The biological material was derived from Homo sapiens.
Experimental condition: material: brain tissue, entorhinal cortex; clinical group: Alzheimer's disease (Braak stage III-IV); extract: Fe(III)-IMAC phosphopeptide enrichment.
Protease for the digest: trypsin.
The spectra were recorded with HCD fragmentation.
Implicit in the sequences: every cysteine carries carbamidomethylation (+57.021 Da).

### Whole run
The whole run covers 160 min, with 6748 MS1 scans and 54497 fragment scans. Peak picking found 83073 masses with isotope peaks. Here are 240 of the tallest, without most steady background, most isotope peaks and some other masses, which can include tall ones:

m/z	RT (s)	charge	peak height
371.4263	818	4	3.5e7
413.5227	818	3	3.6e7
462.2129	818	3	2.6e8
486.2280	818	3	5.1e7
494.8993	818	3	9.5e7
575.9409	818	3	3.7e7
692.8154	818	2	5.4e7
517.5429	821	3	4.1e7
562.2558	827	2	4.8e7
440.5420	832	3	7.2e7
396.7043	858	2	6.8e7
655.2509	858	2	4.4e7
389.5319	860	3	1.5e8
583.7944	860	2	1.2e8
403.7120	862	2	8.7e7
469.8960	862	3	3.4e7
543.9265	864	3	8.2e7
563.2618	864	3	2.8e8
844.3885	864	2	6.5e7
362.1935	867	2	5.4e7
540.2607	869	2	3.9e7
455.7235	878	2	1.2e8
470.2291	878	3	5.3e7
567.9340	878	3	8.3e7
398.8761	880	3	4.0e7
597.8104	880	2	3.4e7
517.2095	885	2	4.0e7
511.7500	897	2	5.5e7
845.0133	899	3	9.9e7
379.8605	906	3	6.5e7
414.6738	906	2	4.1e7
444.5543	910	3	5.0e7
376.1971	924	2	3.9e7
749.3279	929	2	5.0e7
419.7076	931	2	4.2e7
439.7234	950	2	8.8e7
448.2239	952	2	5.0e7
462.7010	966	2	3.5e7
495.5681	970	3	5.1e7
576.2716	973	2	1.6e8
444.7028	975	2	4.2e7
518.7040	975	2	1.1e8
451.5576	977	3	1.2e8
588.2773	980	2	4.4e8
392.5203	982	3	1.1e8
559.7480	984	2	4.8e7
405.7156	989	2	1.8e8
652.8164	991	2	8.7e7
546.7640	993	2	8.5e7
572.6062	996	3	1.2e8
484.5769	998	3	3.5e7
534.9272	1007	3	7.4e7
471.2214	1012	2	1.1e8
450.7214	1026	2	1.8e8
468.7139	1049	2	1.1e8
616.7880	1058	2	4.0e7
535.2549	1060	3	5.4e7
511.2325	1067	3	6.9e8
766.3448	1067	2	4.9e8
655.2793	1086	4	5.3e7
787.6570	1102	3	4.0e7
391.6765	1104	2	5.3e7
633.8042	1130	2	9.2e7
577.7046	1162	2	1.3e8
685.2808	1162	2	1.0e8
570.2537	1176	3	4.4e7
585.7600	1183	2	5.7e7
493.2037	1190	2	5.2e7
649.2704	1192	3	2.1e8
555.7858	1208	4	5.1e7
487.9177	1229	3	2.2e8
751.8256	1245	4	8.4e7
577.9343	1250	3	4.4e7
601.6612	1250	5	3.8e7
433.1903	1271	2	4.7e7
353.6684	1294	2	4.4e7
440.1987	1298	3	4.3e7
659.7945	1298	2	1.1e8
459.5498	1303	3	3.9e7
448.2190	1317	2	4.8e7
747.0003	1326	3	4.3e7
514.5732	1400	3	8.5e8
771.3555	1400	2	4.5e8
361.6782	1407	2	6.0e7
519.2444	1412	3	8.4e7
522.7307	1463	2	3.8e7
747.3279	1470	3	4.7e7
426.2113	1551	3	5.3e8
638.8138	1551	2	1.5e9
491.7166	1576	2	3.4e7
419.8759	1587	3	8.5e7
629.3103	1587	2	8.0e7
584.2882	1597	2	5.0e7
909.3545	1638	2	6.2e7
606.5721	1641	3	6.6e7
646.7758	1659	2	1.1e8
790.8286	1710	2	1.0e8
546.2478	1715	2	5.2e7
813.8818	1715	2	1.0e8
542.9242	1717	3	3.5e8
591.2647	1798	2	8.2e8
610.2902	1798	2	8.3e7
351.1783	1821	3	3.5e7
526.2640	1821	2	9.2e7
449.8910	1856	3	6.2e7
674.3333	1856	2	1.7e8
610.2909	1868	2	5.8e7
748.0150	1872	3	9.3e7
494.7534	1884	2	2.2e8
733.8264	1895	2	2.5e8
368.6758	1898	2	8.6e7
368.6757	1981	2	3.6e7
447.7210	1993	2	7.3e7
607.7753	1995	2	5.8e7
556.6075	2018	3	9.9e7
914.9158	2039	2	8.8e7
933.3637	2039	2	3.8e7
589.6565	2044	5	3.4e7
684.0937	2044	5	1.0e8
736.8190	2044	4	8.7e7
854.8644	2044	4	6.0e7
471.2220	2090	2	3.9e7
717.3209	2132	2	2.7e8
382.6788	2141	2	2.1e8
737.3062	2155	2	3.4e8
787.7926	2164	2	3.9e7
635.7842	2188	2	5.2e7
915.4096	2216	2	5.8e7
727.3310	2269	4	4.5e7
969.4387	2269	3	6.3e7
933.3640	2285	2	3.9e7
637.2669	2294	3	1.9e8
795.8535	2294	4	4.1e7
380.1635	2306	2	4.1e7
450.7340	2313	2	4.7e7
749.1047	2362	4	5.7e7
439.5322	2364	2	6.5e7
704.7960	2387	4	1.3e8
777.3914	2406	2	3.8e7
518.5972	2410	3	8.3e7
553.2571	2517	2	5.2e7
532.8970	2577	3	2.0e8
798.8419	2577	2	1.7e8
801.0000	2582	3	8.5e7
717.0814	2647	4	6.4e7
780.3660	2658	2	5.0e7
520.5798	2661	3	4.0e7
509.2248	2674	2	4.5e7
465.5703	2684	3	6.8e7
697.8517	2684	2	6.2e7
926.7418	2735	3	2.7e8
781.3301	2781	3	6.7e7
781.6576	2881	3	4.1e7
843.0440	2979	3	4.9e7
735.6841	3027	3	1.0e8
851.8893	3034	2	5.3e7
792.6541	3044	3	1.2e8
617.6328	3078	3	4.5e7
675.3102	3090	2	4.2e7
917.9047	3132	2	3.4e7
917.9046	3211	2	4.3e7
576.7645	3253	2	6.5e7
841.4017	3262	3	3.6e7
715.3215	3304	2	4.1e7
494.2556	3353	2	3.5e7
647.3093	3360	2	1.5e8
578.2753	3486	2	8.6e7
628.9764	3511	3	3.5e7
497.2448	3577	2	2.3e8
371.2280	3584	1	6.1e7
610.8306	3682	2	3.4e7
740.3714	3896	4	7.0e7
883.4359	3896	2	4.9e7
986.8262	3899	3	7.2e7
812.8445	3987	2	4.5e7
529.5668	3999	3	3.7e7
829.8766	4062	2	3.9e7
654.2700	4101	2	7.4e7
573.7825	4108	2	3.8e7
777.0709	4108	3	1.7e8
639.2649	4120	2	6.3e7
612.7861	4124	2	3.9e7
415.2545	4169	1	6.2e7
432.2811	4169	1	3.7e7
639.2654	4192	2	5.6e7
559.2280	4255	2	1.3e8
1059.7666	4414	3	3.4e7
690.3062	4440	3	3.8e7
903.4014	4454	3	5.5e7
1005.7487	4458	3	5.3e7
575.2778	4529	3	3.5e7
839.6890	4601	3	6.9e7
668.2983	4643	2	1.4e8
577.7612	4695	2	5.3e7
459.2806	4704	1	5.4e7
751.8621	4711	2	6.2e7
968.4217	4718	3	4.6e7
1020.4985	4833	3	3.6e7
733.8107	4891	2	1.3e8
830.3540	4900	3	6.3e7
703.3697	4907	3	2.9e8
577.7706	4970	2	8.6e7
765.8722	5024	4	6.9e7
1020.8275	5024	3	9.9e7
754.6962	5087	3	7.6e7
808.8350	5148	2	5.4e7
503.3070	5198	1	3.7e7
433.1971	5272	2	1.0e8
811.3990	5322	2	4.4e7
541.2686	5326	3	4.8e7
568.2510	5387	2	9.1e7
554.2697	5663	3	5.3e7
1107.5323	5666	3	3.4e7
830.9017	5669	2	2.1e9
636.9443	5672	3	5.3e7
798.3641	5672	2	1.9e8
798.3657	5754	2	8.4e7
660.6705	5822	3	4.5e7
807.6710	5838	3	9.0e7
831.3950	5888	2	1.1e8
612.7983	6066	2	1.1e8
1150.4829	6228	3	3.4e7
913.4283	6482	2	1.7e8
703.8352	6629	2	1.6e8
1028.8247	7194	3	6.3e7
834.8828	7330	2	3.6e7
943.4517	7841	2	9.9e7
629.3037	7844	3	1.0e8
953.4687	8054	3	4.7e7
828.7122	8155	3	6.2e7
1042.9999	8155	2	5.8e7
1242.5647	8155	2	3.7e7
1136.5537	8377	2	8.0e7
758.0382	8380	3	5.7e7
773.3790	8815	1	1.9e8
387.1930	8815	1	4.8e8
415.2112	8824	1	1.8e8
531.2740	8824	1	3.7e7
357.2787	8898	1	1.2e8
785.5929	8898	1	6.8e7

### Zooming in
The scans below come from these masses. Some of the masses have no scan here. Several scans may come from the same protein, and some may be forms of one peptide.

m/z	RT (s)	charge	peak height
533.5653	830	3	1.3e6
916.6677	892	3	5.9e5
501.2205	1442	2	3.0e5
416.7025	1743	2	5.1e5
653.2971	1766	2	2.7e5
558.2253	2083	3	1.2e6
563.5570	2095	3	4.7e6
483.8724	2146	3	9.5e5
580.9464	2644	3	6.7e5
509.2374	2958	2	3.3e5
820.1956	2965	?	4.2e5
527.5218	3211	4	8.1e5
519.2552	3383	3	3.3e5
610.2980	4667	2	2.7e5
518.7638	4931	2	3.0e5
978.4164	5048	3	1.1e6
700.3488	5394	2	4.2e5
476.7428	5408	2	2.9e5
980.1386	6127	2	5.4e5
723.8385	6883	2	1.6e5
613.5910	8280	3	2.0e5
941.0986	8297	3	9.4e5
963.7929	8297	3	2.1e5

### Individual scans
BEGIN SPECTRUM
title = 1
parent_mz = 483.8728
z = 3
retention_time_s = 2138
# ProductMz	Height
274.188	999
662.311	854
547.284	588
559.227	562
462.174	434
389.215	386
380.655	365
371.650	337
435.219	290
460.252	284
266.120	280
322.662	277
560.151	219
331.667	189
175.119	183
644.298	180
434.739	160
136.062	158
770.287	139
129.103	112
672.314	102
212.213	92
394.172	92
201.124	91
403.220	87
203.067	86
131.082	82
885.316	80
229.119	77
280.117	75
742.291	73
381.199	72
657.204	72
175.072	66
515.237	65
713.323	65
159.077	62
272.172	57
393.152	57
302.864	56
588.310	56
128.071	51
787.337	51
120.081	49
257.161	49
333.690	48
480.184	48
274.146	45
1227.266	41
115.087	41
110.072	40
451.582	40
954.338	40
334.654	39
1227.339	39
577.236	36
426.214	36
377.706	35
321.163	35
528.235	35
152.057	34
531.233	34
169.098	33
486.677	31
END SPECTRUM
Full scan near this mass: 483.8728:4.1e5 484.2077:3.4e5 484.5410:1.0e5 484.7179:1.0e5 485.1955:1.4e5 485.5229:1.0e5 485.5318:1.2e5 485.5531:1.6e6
Sequence: EGS[Phospho]HSPLDSADVR, 60% / EGSHS[Phospho]PLDSADVR, 35%
Protein: G-protein-signaling modulator 1 (GPSM1, Q86YR5)
Peak assignments for the first candidate: imm(H) (110.07), a2 (159.08), internal-DS-28 (175.07), y1 (175.12), internal-LD-28 (201.12), internal-DS (203.07), internal-LD (229.12), y2-17 (257.16), y5(2+) (274.15), y2 (274.19), y3 (389.22), b4-98 (393.15), y4 (460.25), b5-98 (480.18), b9-18(2+) (486.68), y5 (547.28), b5-18 (560.15), b6-98 (577.24), y6-18 (644.30), b6-18 (657.20), y6 (662.31), b7-18 (770.29), b8-18 (885.32)

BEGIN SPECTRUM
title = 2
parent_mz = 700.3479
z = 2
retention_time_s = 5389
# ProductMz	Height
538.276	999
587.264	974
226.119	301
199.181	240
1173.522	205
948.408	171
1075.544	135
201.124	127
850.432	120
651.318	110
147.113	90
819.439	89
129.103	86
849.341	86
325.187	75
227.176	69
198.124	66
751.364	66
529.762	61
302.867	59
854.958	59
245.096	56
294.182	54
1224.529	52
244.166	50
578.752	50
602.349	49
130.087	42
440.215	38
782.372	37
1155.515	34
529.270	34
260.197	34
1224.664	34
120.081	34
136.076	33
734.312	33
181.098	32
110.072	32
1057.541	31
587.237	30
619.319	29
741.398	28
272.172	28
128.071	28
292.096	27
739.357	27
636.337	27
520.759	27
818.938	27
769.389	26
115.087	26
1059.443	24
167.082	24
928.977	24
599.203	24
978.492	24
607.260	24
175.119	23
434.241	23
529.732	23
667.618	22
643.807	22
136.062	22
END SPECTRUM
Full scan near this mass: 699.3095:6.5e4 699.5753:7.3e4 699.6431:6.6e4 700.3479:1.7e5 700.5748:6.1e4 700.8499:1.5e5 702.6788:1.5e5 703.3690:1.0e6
Sequence: LLPQVDT[Phospho]TGTFK, 35% / LLPQVDTTGT[Phospho]FK, 35% / LLPQVDTT[Phospho]GTFK, 25%
Protein: Long-chain fatty acid transport protein 1 (SLC27A1, Q6PCB7)
Peak assignments for the first candidate: imm(F) (120.08), y1-18 (129.10), y1-17 (130.09), y1 (147.11), internal-PQ-28 (198.12), a2 (199.18), internal-PQ (226.12), b2 (227.18), y2 (294.18), internal-PQV (325.19), y4-18 (434.24), internal-PQVD (440.22), y9-18(2+) (529.73), y10-98(2+) (538.28), y10-17(2+) (578.75), y10(2+) (587.26), y6-98 (636.34), y11(2+) (643.81), y6 (734.31), y7-98 (751.36), y7 (849.34), y8-98 (850.43), y8 (948.41), y9-98 (978.49), y9-17 (1059.44), y10-98 (1075.54), y10-18 (1155.52), y10 (1173.52)

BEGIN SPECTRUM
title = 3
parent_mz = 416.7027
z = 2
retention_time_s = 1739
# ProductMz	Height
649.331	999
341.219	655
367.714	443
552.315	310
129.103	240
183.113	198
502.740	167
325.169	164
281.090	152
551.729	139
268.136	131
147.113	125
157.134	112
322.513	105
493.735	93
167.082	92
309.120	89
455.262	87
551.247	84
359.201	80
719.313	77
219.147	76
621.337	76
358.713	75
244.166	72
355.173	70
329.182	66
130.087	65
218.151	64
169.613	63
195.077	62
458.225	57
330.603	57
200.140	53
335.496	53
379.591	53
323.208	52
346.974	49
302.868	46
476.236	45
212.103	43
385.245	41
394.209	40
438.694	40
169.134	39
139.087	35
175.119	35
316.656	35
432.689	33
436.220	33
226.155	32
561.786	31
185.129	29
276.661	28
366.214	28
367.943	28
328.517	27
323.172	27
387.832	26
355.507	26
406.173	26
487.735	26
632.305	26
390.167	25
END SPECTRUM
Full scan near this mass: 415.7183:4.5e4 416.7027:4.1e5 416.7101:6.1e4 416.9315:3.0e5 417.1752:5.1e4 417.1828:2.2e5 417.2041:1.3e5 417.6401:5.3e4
Sequence: LS[Phospho]PNPPK, 99%
Protein: SWI/SNF-related matrix-associated actin-dependent regulator of chromatin subfamily A member 2 (SMARCA2, P51531)
Peak assignments: y1-18 (129.10), y1-17 (130.09), y1 (147.11), b2-98 (183.11), y2-18 (226.16), y2 (244.17), y5(2+) (276.66), b2 (281.09), y3-18 (323.21), y3 (341.22), prec-98(2+) (367.71), b4-98 (394.21), y4 (455.26), y5 (552.32), y6-98 (621.34), y6 (719.31)

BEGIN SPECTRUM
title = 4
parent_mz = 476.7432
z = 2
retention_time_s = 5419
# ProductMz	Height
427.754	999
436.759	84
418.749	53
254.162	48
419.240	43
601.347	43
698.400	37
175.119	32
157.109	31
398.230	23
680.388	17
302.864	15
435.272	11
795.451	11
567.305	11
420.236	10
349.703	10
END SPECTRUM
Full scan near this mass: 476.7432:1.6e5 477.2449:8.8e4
Sequence: RPPT[Phospho]VFR, 80%
Protein: Methyl-CpG-binding domain protein 6 (MBD6, Q96DN6), if the peptide is right
Peak assignments: y1-18 (157.11), y1 (175.12), b2 (254.16), y6-98(2+) (349.70), prec-98(2+) (427.75), y5-98 (601.35), b6-98 (680.39), y6-98 (698.40)

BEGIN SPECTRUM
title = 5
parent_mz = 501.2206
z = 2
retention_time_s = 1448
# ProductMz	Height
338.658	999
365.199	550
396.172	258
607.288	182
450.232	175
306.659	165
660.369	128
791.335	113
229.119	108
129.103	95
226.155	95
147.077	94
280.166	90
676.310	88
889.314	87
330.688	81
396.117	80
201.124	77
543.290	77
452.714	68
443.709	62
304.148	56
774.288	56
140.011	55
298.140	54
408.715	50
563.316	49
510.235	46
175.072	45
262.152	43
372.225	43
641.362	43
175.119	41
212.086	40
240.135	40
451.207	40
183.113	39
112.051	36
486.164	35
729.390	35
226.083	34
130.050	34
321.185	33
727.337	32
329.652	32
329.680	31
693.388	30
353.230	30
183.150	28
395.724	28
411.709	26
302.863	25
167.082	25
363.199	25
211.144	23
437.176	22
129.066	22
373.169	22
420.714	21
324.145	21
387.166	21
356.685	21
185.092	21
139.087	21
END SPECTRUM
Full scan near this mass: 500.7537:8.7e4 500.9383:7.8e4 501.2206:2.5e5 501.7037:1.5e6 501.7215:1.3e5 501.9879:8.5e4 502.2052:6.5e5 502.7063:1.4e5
Sequence: SSS[Phospho]PLSSTR, 99%
Protein: Endonuclease domain-containing 1 protein (ENDOD1, O94919)
Peak assignments: a2 (147.08), b2 (175.07), y1 (175.12), y6(2+) (330.69), y3 (363.20), y7-98(2+) (365.20), y8-98(2+) (408.72), y4 (450.23), y5 (563.32), y6 (660.37), y7-98 (729.39)

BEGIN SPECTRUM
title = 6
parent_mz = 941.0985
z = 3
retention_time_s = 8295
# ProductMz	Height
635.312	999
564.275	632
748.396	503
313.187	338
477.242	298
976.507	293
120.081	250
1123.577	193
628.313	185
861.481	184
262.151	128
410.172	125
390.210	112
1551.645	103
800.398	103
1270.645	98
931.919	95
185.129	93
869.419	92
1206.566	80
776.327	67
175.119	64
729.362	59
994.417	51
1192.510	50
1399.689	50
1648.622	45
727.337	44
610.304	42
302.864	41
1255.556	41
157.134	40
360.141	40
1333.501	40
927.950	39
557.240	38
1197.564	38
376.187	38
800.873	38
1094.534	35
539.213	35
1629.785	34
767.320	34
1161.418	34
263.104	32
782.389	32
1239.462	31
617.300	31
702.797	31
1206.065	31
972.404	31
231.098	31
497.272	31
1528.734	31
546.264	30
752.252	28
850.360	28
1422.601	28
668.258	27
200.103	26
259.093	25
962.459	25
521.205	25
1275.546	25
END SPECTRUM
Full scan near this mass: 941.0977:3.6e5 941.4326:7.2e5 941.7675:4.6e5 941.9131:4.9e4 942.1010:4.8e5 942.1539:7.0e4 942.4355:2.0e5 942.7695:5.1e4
Sequence: IAQPSMTAS[Phospho]PQTEEFFDLIASSQSR, 99%
Protein: G-protein-signaling modulator 1 (GPSM1, Q86YR5)
Peak assignments: imm(F) (120.08), a2 (157.13), y1 (175.12), b2 (185.13), internal-AQ (200.10), internal-TE (231.10), internal-EE (259.09), y2 (262.15), internal-FD (263.10), b3 (313.19), internal-TEE (360.14), internal-FDL (376.19), y3 (390.21), internal-FFD (410.17), y4 (477.24), b5 (497.27), internal-EFFD (539.21), y5-18 (546.26), y5 (564.28), b6-18 (610.30), y6-18 (617.30), b6 (628.31), y6 (635.31), b7 (729.36), y7 (748.40), b8-18 (782.39), b8 (800.40), y8 (861.48), b9-98 (869.42), y16(2+) (927.95), y17-98(2+) (962.46), y9 (976.51), b11-98 (1094.53), y10 (1123.58), b11 (1192.51), y22-98(2+) (1206.07), y22-98(2+) 13C (1206.57), y11 (1270.65), b12-18 (1275.55), y12 (1399.69), b13 (1422.60), y13 (1528.73), b14 (1551.65), y14 (1629.79)

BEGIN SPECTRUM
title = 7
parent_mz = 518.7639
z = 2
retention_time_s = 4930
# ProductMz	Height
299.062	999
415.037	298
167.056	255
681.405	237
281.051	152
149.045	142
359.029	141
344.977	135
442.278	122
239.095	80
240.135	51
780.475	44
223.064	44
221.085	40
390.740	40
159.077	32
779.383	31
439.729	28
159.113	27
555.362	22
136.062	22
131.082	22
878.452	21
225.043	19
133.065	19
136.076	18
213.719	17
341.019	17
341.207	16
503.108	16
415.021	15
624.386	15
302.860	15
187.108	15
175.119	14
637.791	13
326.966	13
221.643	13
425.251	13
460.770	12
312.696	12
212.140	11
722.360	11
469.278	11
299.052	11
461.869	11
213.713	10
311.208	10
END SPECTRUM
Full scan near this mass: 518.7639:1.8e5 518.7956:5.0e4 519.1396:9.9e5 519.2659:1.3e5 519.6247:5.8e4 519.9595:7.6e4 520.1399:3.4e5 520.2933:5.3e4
Sequence: ASVGS[Phospho]LPGLR, 99%
Protein: G-protein-signaling modulator 1 (GPSM1, Q86YR5)
Peak assignments: a2 (131.08), b2 (159.08), y1 (175.12), b3-18 (240.14), y6-98(2+) (312.70), y7-98(2+) (341.21), y8-98(2+) (390.74), y4-17 (425.25), y8(2+) (439.73), y4 (442.28), y5 (555.36), y6-98 (624.39), y7-98 (681.41), y6 (722.36), y7 (779.38), y8-98 (780.48), y8 (878.45)

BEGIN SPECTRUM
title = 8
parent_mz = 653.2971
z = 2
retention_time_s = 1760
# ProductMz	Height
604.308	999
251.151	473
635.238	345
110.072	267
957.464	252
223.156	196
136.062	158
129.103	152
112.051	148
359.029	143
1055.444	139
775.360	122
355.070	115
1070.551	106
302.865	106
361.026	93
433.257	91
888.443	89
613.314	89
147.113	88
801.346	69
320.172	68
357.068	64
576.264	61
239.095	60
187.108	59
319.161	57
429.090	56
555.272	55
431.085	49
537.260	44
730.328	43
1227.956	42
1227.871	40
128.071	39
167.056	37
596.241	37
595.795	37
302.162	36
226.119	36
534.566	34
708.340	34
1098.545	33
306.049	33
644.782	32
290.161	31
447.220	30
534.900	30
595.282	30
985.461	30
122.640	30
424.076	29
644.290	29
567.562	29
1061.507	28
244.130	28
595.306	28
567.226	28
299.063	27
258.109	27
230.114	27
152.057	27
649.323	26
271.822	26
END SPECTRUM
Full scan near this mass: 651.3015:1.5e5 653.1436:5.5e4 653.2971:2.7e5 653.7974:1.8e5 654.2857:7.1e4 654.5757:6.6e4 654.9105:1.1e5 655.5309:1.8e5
Sequence: HLS[Phospho]IAQEQGDK, 99%
Protein: G-protein-signaling modulator 1 (GPSM1, Q86YR5)
Peak assignments: imm(H) (110.07), y1-18 (129.10), y1 (147.11), a2 (223.16), internal-QE-28 (230.11), y2-18 (244.13), b2 (251.15), internal-QE (258.11), y3 (319.16), b3-98 (320.17), b4-98 (433.26), y4 (447.22), y5 (576.26), prec-98(2+) (604.31), prec-18(2+) (644.29), prec-17(2+) (644.78), b6 (730.33), y7 (775.36), y8 (888.44), y9-98 (957.46), y9 (1055.44), b10-98 (1061.51), y10-98 (1070.55)

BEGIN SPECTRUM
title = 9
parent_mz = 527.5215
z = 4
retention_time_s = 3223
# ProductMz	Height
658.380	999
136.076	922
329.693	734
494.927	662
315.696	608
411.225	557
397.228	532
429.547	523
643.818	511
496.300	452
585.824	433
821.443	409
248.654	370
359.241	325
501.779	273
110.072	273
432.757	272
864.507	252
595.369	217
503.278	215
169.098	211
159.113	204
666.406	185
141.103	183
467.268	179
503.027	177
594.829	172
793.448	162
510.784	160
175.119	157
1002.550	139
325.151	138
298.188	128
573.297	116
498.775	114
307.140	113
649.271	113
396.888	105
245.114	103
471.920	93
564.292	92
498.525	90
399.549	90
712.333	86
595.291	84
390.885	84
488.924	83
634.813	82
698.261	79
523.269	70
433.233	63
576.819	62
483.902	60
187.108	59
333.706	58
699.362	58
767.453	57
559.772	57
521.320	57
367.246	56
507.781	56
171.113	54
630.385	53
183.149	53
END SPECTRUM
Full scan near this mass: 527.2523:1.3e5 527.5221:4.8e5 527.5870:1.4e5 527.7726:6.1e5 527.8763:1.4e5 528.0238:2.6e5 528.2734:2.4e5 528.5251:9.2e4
Sequence: PIRPGHYPASS[Phospho]PTAVHAIR, 95%
Protein: Kinesin heavy chain isoform 5C (KIF5C, O60282)
Peak assignments: imm(H) (110.07), imm(Y) (136.08), internal-PA-28 (141.10), internal-PA (169.10), internal-AV (171.11), y1 (175.12), a2 (183.15), y4(2+) (248.65), y5(2+) (298.19), b6(2+) (329.69), y6(2+) (333.71), y3 (359.24), b3 (367.25), b7(2+) (411.23), y12(3+) (429.55), y8(2+) (432.76), y9-98(2+) (467.27), y13(3+) (483.90), y4 (496.30), prec-98(4+) (503.03), prec-98(4+) 13C (503.28), y10-98(2+) (510.78), b5 (521.32), prec-17(4+) (523.27), y10(2+) (559.77), b11-98(2+) (573.30), y12-98(2+) (594.83), y11(2+) (595.29), y5 (595.37), a6 (630.39), y12-18(2+) (634.81), y12(2+) (643.82), b6 (658.38), y6 (666.41), b13-18(2+) (712.33), y7 (767.45), a7 (793.45), b7 (821.44), y8 (864.51)

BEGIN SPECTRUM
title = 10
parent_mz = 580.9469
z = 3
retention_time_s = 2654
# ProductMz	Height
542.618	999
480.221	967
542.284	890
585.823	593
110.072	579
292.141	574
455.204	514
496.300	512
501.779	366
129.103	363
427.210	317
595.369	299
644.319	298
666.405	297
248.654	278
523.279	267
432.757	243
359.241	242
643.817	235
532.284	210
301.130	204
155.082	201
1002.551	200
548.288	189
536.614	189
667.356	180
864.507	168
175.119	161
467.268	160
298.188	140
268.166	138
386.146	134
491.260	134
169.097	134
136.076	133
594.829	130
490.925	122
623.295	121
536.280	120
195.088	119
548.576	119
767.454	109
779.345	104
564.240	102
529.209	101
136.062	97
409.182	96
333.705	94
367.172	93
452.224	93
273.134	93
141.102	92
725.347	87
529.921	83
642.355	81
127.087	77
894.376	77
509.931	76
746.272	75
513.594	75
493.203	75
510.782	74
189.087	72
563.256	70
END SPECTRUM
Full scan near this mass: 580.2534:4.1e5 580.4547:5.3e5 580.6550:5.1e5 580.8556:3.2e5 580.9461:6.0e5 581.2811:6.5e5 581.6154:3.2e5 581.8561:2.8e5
Relative to scan 9, this peptide measures about 366.24 Da lighter. The peaks in common include scan 9's y5, y5(2+), y6, y6(2+), y7, y8, y8(2+) and y12(2+). Shifted by that mass: that scan's b5 to 155.08 (b2 here), b6 to 292.14 (b3 here), b7 to 455.20 (b4 here).
Sequence: PGHYPASS[Phospho]PTAVHAIR, 90% / PGHYPAS[Phospho]SPTAVHAIR, 10%
Protein: Kinesin heavy chain isoform 5C (KIF5C, O60282)
Peak assignments for the first candidate: imm(H) (110.07), a2 (127.09), imm(Y) (136.08), internal-PA-28 (141.10), b2 (155.08), internal-PA (169.10), y1 (175.12), internal-GH (195.09), y4(2+) (248.65), internal-HY-28 (273.13), b3 (292.14), y5(2+) (298.19), internal-HY (301.13), y6(2+) (333.71), y3 (359.24), a4 (427.21), y8(2+) (432.76), b4 (455.20), y9-98(2+) (467.27), y4 (496.30), y10-98(2+) (510.78), b10-18(2+) (529.21), prec-98(3+) (548.29), y12-98(2+) (594.83), y5 (595.37), b6 (623.30), y12(2+) (643.82), y12(2+) 13C (644.32), y6 (666.41), y13(2+) (725.35), y7 (767.45), b8-98 (779.35), y8 (864.51)

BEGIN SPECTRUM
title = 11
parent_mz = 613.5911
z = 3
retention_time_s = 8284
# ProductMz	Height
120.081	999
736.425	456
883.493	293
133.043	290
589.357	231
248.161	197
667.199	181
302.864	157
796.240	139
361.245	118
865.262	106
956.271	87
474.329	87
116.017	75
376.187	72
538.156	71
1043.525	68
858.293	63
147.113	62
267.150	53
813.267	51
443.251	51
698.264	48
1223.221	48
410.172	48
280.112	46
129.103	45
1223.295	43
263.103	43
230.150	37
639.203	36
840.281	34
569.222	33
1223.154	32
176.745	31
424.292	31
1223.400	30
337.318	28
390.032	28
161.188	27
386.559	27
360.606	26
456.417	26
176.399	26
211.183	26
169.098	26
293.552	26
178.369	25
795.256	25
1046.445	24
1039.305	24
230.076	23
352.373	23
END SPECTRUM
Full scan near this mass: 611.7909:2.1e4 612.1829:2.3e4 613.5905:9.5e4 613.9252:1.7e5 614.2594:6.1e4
Sequence: APS[Phospho]SDEECFFDLLTK, 60% / APSS[Phospho]DEECFFDLLTK, 35%
Protein: G-protein-signaling modulator 1 (GPSM1, Q86YR5)
Peak assignments for the first candidate: imm(F) (120.08), y1-18 (129.10), imm(C(cam)) (133.04), y1 (147.11), b2 (169.10), y2-18 (230.15), y2 (248.16), internal-FD (263.10), y3 (361.25), internal-FDL (376.19), internal-FFD (410.17), internal-DLLT (443.25), y4 (474.33), b5 (538.16), b6-98 (569.22), y5 (589.36), a6 (639.20), b6 (667.20), b7-98 (698.26), y6 (736.43), b7 (796.24), b8-98 (858.29), y7 (883.49), b8 (956.27), y8 (1043.53)

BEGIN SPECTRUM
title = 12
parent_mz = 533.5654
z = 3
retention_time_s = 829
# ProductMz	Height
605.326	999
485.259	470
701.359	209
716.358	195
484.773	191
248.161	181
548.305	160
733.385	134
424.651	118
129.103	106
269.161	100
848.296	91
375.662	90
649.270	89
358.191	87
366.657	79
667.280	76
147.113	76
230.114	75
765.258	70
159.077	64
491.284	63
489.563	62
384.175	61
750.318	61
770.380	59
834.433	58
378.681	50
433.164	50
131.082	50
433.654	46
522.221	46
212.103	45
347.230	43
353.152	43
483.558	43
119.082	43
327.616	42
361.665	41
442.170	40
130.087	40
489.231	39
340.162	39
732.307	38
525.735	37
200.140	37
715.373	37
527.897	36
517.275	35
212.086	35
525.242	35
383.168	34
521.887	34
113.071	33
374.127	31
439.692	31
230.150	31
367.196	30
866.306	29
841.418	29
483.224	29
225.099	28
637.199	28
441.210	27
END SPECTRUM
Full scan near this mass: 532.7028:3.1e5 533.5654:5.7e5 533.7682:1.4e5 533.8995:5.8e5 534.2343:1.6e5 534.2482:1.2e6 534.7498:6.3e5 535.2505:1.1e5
Sequence: ASSHS[Phospho]SQTQGGGSVTK, 60% / ASSHSS[Phospho]QTQGGGSVTK, 30% / ASS[Phospho]HSSQTQGGGSVTK, 5%
Protein: Prelamin-A/C (LMNA, P02545)
Peak assignments for the first candidate: y1-18 (129.10), y1-17 (130.09), a2 (131.08), y1 (147.11), b2 (159.08), internal-QT-18 (212.10), internal-SH (225.10), internal-QT (230.11), y2-18 (230.15), y2 (248.16), y3 (347.23), y8-18(2+) (358.19), y8(2+) (367.20), b7-18(2+) (374.13), b4 (383.17), b8-18(2+) (424.65), b8(2+) (433.65), y5 (491.28), y6 (548.31), y7 (605.33), b6 (637.20), b7-98 (667.28), y8-18 (715.37), y8-17 (716.36), y8 (733.39), b7 (765.26), y9 (834.43), b8-18 (848.30), b8 (866.31)

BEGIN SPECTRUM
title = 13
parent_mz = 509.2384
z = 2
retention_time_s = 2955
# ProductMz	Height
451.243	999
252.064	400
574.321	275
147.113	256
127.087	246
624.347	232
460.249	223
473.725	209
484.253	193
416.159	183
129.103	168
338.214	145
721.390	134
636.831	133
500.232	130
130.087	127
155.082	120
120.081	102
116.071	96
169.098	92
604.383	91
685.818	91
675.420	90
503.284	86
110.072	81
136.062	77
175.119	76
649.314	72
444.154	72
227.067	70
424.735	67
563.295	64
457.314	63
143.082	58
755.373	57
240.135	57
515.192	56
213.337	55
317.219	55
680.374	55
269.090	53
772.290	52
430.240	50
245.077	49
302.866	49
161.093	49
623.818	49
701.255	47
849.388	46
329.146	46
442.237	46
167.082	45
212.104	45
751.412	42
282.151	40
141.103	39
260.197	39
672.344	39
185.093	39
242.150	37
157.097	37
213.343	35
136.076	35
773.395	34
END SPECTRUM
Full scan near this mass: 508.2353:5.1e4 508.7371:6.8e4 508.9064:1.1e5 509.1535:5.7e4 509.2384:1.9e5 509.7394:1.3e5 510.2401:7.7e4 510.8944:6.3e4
Sequence: [Gln->pyro-Glu]-QCKDGEAVK, 90%
Protein: Defensin beta 118 (DEFB118, Q96PH6)
Peak assignments: y1-18 (129.10), y1-17 (130.09), y1 (147.11), y3 (317.22), prec-18(2+) (500.23), y5 (503.28), b4 (515.19), b6 (701.26), b7 (772.29)

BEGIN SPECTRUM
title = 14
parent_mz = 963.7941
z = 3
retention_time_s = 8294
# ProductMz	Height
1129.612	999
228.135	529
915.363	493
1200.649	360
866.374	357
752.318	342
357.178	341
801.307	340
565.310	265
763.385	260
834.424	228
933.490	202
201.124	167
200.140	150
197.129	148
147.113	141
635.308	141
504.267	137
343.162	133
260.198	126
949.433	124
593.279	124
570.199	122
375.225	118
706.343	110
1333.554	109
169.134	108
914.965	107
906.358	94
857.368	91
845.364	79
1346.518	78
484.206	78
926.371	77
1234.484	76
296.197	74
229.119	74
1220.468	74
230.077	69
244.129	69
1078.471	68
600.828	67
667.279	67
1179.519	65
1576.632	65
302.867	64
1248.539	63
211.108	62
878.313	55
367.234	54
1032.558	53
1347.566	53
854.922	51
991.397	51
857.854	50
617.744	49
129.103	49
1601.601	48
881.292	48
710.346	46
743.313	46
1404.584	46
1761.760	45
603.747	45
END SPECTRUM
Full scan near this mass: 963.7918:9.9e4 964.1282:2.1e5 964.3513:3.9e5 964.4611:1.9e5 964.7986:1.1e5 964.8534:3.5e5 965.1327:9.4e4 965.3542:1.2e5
Sequence: NLEPCDNT[Phospho]PIIDNIAPVVAGISTEEK, 99%
Protein: Kinesin heavy chain isoform 5C (KIF5C, O60282)
Peak assignments: y1-18 (129.10), y1 (147.11), internal-PV-28 (169.13), internal-PV (197.13), a2 (200.14), internal-IS (201.12), b2-17 (211.11), b2 (228.14), internal-ID (229.12), internal-DN (230.08), internal-PVV (296.20), internal-IDN (343.16), b3 (357.18), internal-APVV (367.23), y11(2+) (565.31), y5 (593.28), y12(2+) (600.83), y7 (763.39), y8 (834.42), b8-98 (926.37), y9 (933.49), y10 (1032.56), y11 (1129.61), y12 (1200.65), b10 (1234.48), b11 (1347.57), b13 (1576.63)

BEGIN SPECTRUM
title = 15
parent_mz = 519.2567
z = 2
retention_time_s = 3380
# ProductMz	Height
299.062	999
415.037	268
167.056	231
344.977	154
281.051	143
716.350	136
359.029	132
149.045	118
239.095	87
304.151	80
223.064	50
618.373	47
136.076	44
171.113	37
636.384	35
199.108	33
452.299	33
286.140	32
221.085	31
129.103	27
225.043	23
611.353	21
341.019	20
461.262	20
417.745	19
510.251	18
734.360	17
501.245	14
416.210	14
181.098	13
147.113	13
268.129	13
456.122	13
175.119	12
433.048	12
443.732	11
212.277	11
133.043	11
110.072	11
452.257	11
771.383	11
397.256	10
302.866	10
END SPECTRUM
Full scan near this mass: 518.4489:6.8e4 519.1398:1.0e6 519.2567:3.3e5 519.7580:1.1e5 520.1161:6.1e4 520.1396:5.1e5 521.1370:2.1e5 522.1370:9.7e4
Sequence: LRLS[Phospho]PSPTS, 80% / LRLSPS[Phospho]PTS, 10%
Protein: Prelamin-A/C (LMNA, P02545)
Peak assignments for the first candidate: y3-18 (286.14), y3 (304.15), b7(2+) (416.21), b8-98(2+) (417.75), b4-98 (452.30), prec-18(2+) (510.25), b6-98 (636.38), b6-18 (716.35), b6 (734.36)

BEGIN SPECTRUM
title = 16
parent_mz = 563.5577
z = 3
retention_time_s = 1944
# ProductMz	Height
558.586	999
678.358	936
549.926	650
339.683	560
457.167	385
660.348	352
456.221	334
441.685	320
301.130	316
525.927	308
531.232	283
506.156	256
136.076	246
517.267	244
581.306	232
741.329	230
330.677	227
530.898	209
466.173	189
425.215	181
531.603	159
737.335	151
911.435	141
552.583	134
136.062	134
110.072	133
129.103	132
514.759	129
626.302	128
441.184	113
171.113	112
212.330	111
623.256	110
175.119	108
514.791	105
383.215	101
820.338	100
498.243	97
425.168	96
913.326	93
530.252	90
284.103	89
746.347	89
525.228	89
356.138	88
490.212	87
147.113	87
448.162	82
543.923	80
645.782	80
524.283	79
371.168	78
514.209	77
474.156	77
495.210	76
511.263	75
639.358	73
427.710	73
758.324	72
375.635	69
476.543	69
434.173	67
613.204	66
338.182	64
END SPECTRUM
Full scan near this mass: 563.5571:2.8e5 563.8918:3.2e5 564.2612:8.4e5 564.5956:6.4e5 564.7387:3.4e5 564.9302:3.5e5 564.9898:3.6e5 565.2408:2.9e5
Sequence: YHGHS[Phospho]M[Oxidation]SDPGVSYR, 80% / YHGHSM[Oxidation]S[Phospho]DPGVSYR, 20%
Protein: Pyruvate dehydrogenase E1 component subunit alpha, somatic form, mitochondrial (PDHA1, P08559) (or a close relative)
Peak assignments for the first candidate: imm(H) (110.07), imm(Y) (136.08), y1 (175.12), b2 (301.13), y6-18(2+) (330.68), y2 (338.18), y6(2+) (339.68), b6-98(2+) (356.14), y3 (425.22), b8-98(2+) (457.17), b4 (495.21), b8(2+) (506.16), y4 (524.28), prec-98(3+) (530.90), prec-98(3+) 13C (531.23), y5 (581.31), y12-98(2+) (645.78), y6-18 (660.35), y6 (678.36), b8-98 (913.33)

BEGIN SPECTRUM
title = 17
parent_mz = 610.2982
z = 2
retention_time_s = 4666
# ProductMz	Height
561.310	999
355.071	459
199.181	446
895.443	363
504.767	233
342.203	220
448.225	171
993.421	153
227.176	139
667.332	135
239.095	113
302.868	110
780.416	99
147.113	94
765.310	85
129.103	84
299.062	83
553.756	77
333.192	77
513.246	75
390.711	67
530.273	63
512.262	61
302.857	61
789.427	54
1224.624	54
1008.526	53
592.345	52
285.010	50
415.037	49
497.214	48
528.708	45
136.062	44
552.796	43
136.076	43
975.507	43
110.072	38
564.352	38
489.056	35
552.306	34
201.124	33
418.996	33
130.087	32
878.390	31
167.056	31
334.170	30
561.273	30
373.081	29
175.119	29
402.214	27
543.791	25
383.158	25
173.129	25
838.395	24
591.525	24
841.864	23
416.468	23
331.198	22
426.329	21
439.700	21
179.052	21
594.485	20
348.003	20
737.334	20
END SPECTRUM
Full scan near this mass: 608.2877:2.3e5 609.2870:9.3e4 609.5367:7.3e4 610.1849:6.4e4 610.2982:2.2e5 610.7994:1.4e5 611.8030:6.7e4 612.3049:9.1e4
Sequence: LLDLHQS[Phospho]WK, 99%
Protein: Geranylgeranyl transferase type-1 subunit beta (PGGT1B, P53609)
Peak assignments: imm(H) (110.07), y1-18 (129.10), y1-17 (130.09), y1 (147.11), a2 (199.18), b2 (227.18), y2 (333.19), y5-98(2+) (334.17), b3 (342.20), y5(2+) (383.16), y6-98(2+) (390.71), y3-98 (402.21), y6(2+) (439.70), y7-98(2+) (448.23), y7(2+) (497.21), y8-98(2+) (504.77), y4-98 (530.27), y8(2+) (553.76), prec-98(2+) (561.31), a5 (564.35), b5 (592.35), y5-98 (667.33), y5 (765.31), y6-98 (780.42), b7-98 (789.43), y6 (878.39), y7-98 (895.44), b8-98 (975.51), y7 (993.42), y8-98 (1008.53)

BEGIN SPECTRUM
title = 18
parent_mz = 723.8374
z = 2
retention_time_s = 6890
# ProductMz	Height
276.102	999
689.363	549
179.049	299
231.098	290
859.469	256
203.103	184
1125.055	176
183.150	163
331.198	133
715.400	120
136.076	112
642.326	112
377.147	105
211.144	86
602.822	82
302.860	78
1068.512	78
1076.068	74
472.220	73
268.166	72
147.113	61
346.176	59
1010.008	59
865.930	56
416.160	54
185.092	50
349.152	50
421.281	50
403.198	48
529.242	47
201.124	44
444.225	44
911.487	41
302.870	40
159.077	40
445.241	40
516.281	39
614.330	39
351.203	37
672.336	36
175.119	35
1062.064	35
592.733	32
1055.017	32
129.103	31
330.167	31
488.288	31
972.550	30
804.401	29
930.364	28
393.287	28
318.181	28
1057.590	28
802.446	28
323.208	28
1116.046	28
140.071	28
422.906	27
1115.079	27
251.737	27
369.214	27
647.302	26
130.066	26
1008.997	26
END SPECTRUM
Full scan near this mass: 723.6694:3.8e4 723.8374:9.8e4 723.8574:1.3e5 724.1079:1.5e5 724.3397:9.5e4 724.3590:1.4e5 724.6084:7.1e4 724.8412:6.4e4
Sequence: GSS[Phospho]YLGIPFNPSK, 98%
Protein: Geranylgeranyl transferase type-1 subunit beta (PGGT1B, P53609)
Peak assignments: y1-18 (129.10), imm(Y) (136.08), y1 (147.11), internal-GIP (268.17), y3 (331.20), b4-98 (377.15), y4 (445.24), y11-98(2+) (602.82), y6-17 (672.34), y6 (689.36), y7 (802.45), y8 (859.47), y9 (972.55)

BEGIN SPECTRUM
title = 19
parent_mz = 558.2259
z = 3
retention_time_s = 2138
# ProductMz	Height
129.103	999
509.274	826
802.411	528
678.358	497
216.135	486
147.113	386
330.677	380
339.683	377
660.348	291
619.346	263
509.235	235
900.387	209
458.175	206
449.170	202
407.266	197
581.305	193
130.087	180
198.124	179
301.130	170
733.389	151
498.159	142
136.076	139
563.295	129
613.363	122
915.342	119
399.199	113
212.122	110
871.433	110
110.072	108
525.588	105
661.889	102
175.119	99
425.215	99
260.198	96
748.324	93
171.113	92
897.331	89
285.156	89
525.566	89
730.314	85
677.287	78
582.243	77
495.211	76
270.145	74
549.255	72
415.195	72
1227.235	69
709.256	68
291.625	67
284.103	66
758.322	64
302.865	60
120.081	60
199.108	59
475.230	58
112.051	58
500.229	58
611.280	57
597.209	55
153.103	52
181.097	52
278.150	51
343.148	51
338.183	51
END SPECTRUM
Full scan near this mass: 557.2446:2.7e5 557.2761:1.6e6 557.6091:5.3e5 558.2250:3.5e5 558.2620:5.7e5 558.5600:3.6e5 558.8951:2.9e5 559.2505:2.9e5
Sequence: YHGHSMS[Phospho]DPGVSYR, 98%
Protein: Pyruvate dehydrogenase E1 component subunit alpha, somatic form, mitochondrial (PDHA1, P08559) (or a close relative)
Peak assignments: imm(H) (110.07), imm(Y) (136.08), y1 (175.12), b5(2+) (291.63), b2 (301.13), y6-18(2+) (330.68), y2 (338.18), y6(2+) (339.68), y3 (425.22), b8-98(2+) (449.17), b4 (495.21), b8(2+) (498.16), prec-98(3+) (525.57), y5-18 (563.30), y5 (581.31), b5 (582.24), y6-18 (660.35), y6 (678.36), b8-98 (897.33)

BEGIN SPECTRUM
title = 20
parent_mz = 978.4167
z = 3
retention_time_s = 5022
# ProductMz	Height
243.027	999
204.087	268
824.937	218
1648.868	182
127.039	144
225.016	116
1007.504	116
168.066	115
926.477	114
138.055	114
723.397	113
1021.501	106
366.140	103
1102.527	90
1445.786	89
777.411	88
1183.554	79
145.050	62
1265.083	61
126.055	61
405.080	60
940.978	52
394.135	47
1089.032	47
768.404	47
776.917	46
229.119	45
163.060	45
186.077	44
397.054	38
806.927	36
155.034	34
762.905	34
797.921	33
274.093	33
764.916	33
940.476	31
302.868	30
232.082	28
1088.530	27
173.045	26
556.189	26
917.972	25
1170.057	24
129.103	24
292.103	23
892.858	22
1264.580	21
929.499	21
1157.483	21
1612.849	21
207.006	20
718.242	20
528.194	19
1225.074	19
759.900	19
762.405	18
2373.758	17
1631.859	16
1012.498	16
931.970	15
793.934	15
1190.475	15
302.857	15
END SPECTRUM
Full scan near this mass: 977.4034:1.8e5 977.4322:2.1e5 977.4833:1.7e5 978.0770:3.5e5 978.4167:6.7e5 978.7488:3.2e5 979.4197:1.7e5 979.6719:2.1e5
Sequence: none found

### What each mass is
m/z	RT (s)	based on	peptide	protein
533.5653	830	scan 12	ASSHS[Phospho]SQTQGGGSVTK (site uncertain)	LMNA
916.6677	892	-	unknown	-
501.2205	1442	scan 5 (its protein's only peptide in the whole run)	SSS[Phospho]PLSSTR	ENDOD1 (rests on one peptide)
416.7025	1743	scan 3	LS[Phospho]PNPPK	SMARCA2
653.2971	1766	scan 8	HLS[Phospho]IAQEQGDK	GPSM1
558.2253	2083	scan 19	YHGHSMS[Phospho]DPGVSYR	PDHA1 (or a close relative)
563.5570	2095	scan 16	YHGHS[Phospho]M[Oxidation]SDPGVSYR (site uncertain)	PDHA1 (or a close relative)
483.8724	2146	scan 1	EGS[Phospho]HSPLDSADVR (site uncertain)	GPSM1
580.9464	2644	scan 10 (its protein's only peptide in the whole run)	PGHYPASS[Phospho]PTAVHAIR (site uncertain)	KIF5C (rests on one peptide)
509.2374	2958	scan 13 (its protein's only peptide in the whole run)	[Gln->pyro-Glu]-QCKDGEAVK	DEFB118 (rests on one peptide)
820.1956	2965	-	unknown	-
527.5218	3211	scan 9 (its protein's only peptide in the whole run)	PIRPGHYPASS[Phospho]PTAVHAIR	KIF5C (rests on one peptide)
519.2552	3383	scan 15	LRLS[Phospho]PSPTS (site uncertain)	LMNA
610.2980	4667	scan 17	LLDLHQS[Phospho]WK	PGGT1B
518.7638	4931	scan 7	ASVGS[Phospho]LPGLR	GPSM1
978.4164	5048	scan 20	unknown	-
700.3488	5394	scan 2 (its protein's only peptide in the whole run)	LLPQVDT[Phospho]TGTFK (site uncertain)	SLC27A1 (rests on one peptide)
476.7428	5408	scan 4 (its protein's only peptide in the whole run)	RPPT[Phospho]VFR (uncertain)	MBD6, if the peptide is right (rests on one peptide)
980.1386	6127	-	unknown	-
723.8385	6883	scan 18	GSS[Phospho]YLGIPFNPSK	PGGT1B
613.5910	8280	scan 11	APS[Phospho]SDEECFFDLLTK (site uncertain)	GPSM1
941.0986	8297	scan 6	IAQPSMTAS[Phospho]PQTEEFFDLIASSQSR	GPSM1
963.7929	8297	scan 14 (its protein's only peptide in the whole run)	NLEPCDNT[Phospho]PIIDNIAPVVAGISTEEK	KIF5C (rests on one peptide)

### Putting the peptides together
- Scans 1, 6, 7, 8 and 11: 5 peptides of G-protein-signaling modulator 1 (GPSM1, Q86YR5). These scans cover residues 132-142, 467-479, 490-504, 537-561 and 568-577 of its 675 residues.
- Scans 9, 10 and 14: 3 peptides of Kinesin heavy chain isoform 5C (KIF5C, O60282). These scans cover residues 389-414 and 925-943 of its 957 residues.
- Scans 12 and 15: 2 peptides of Prelamin-A/C (LMNA, P02545). These scans cover residues 387-395 and 402-417 of its 664 residues.
- Scans 17 and 18: 2 peptides of Geranylgeranyl transferase type-1 subunit beta (PGGT1B, P53609). These scans cover residues 97-109 and 354-362 of its 377 residues.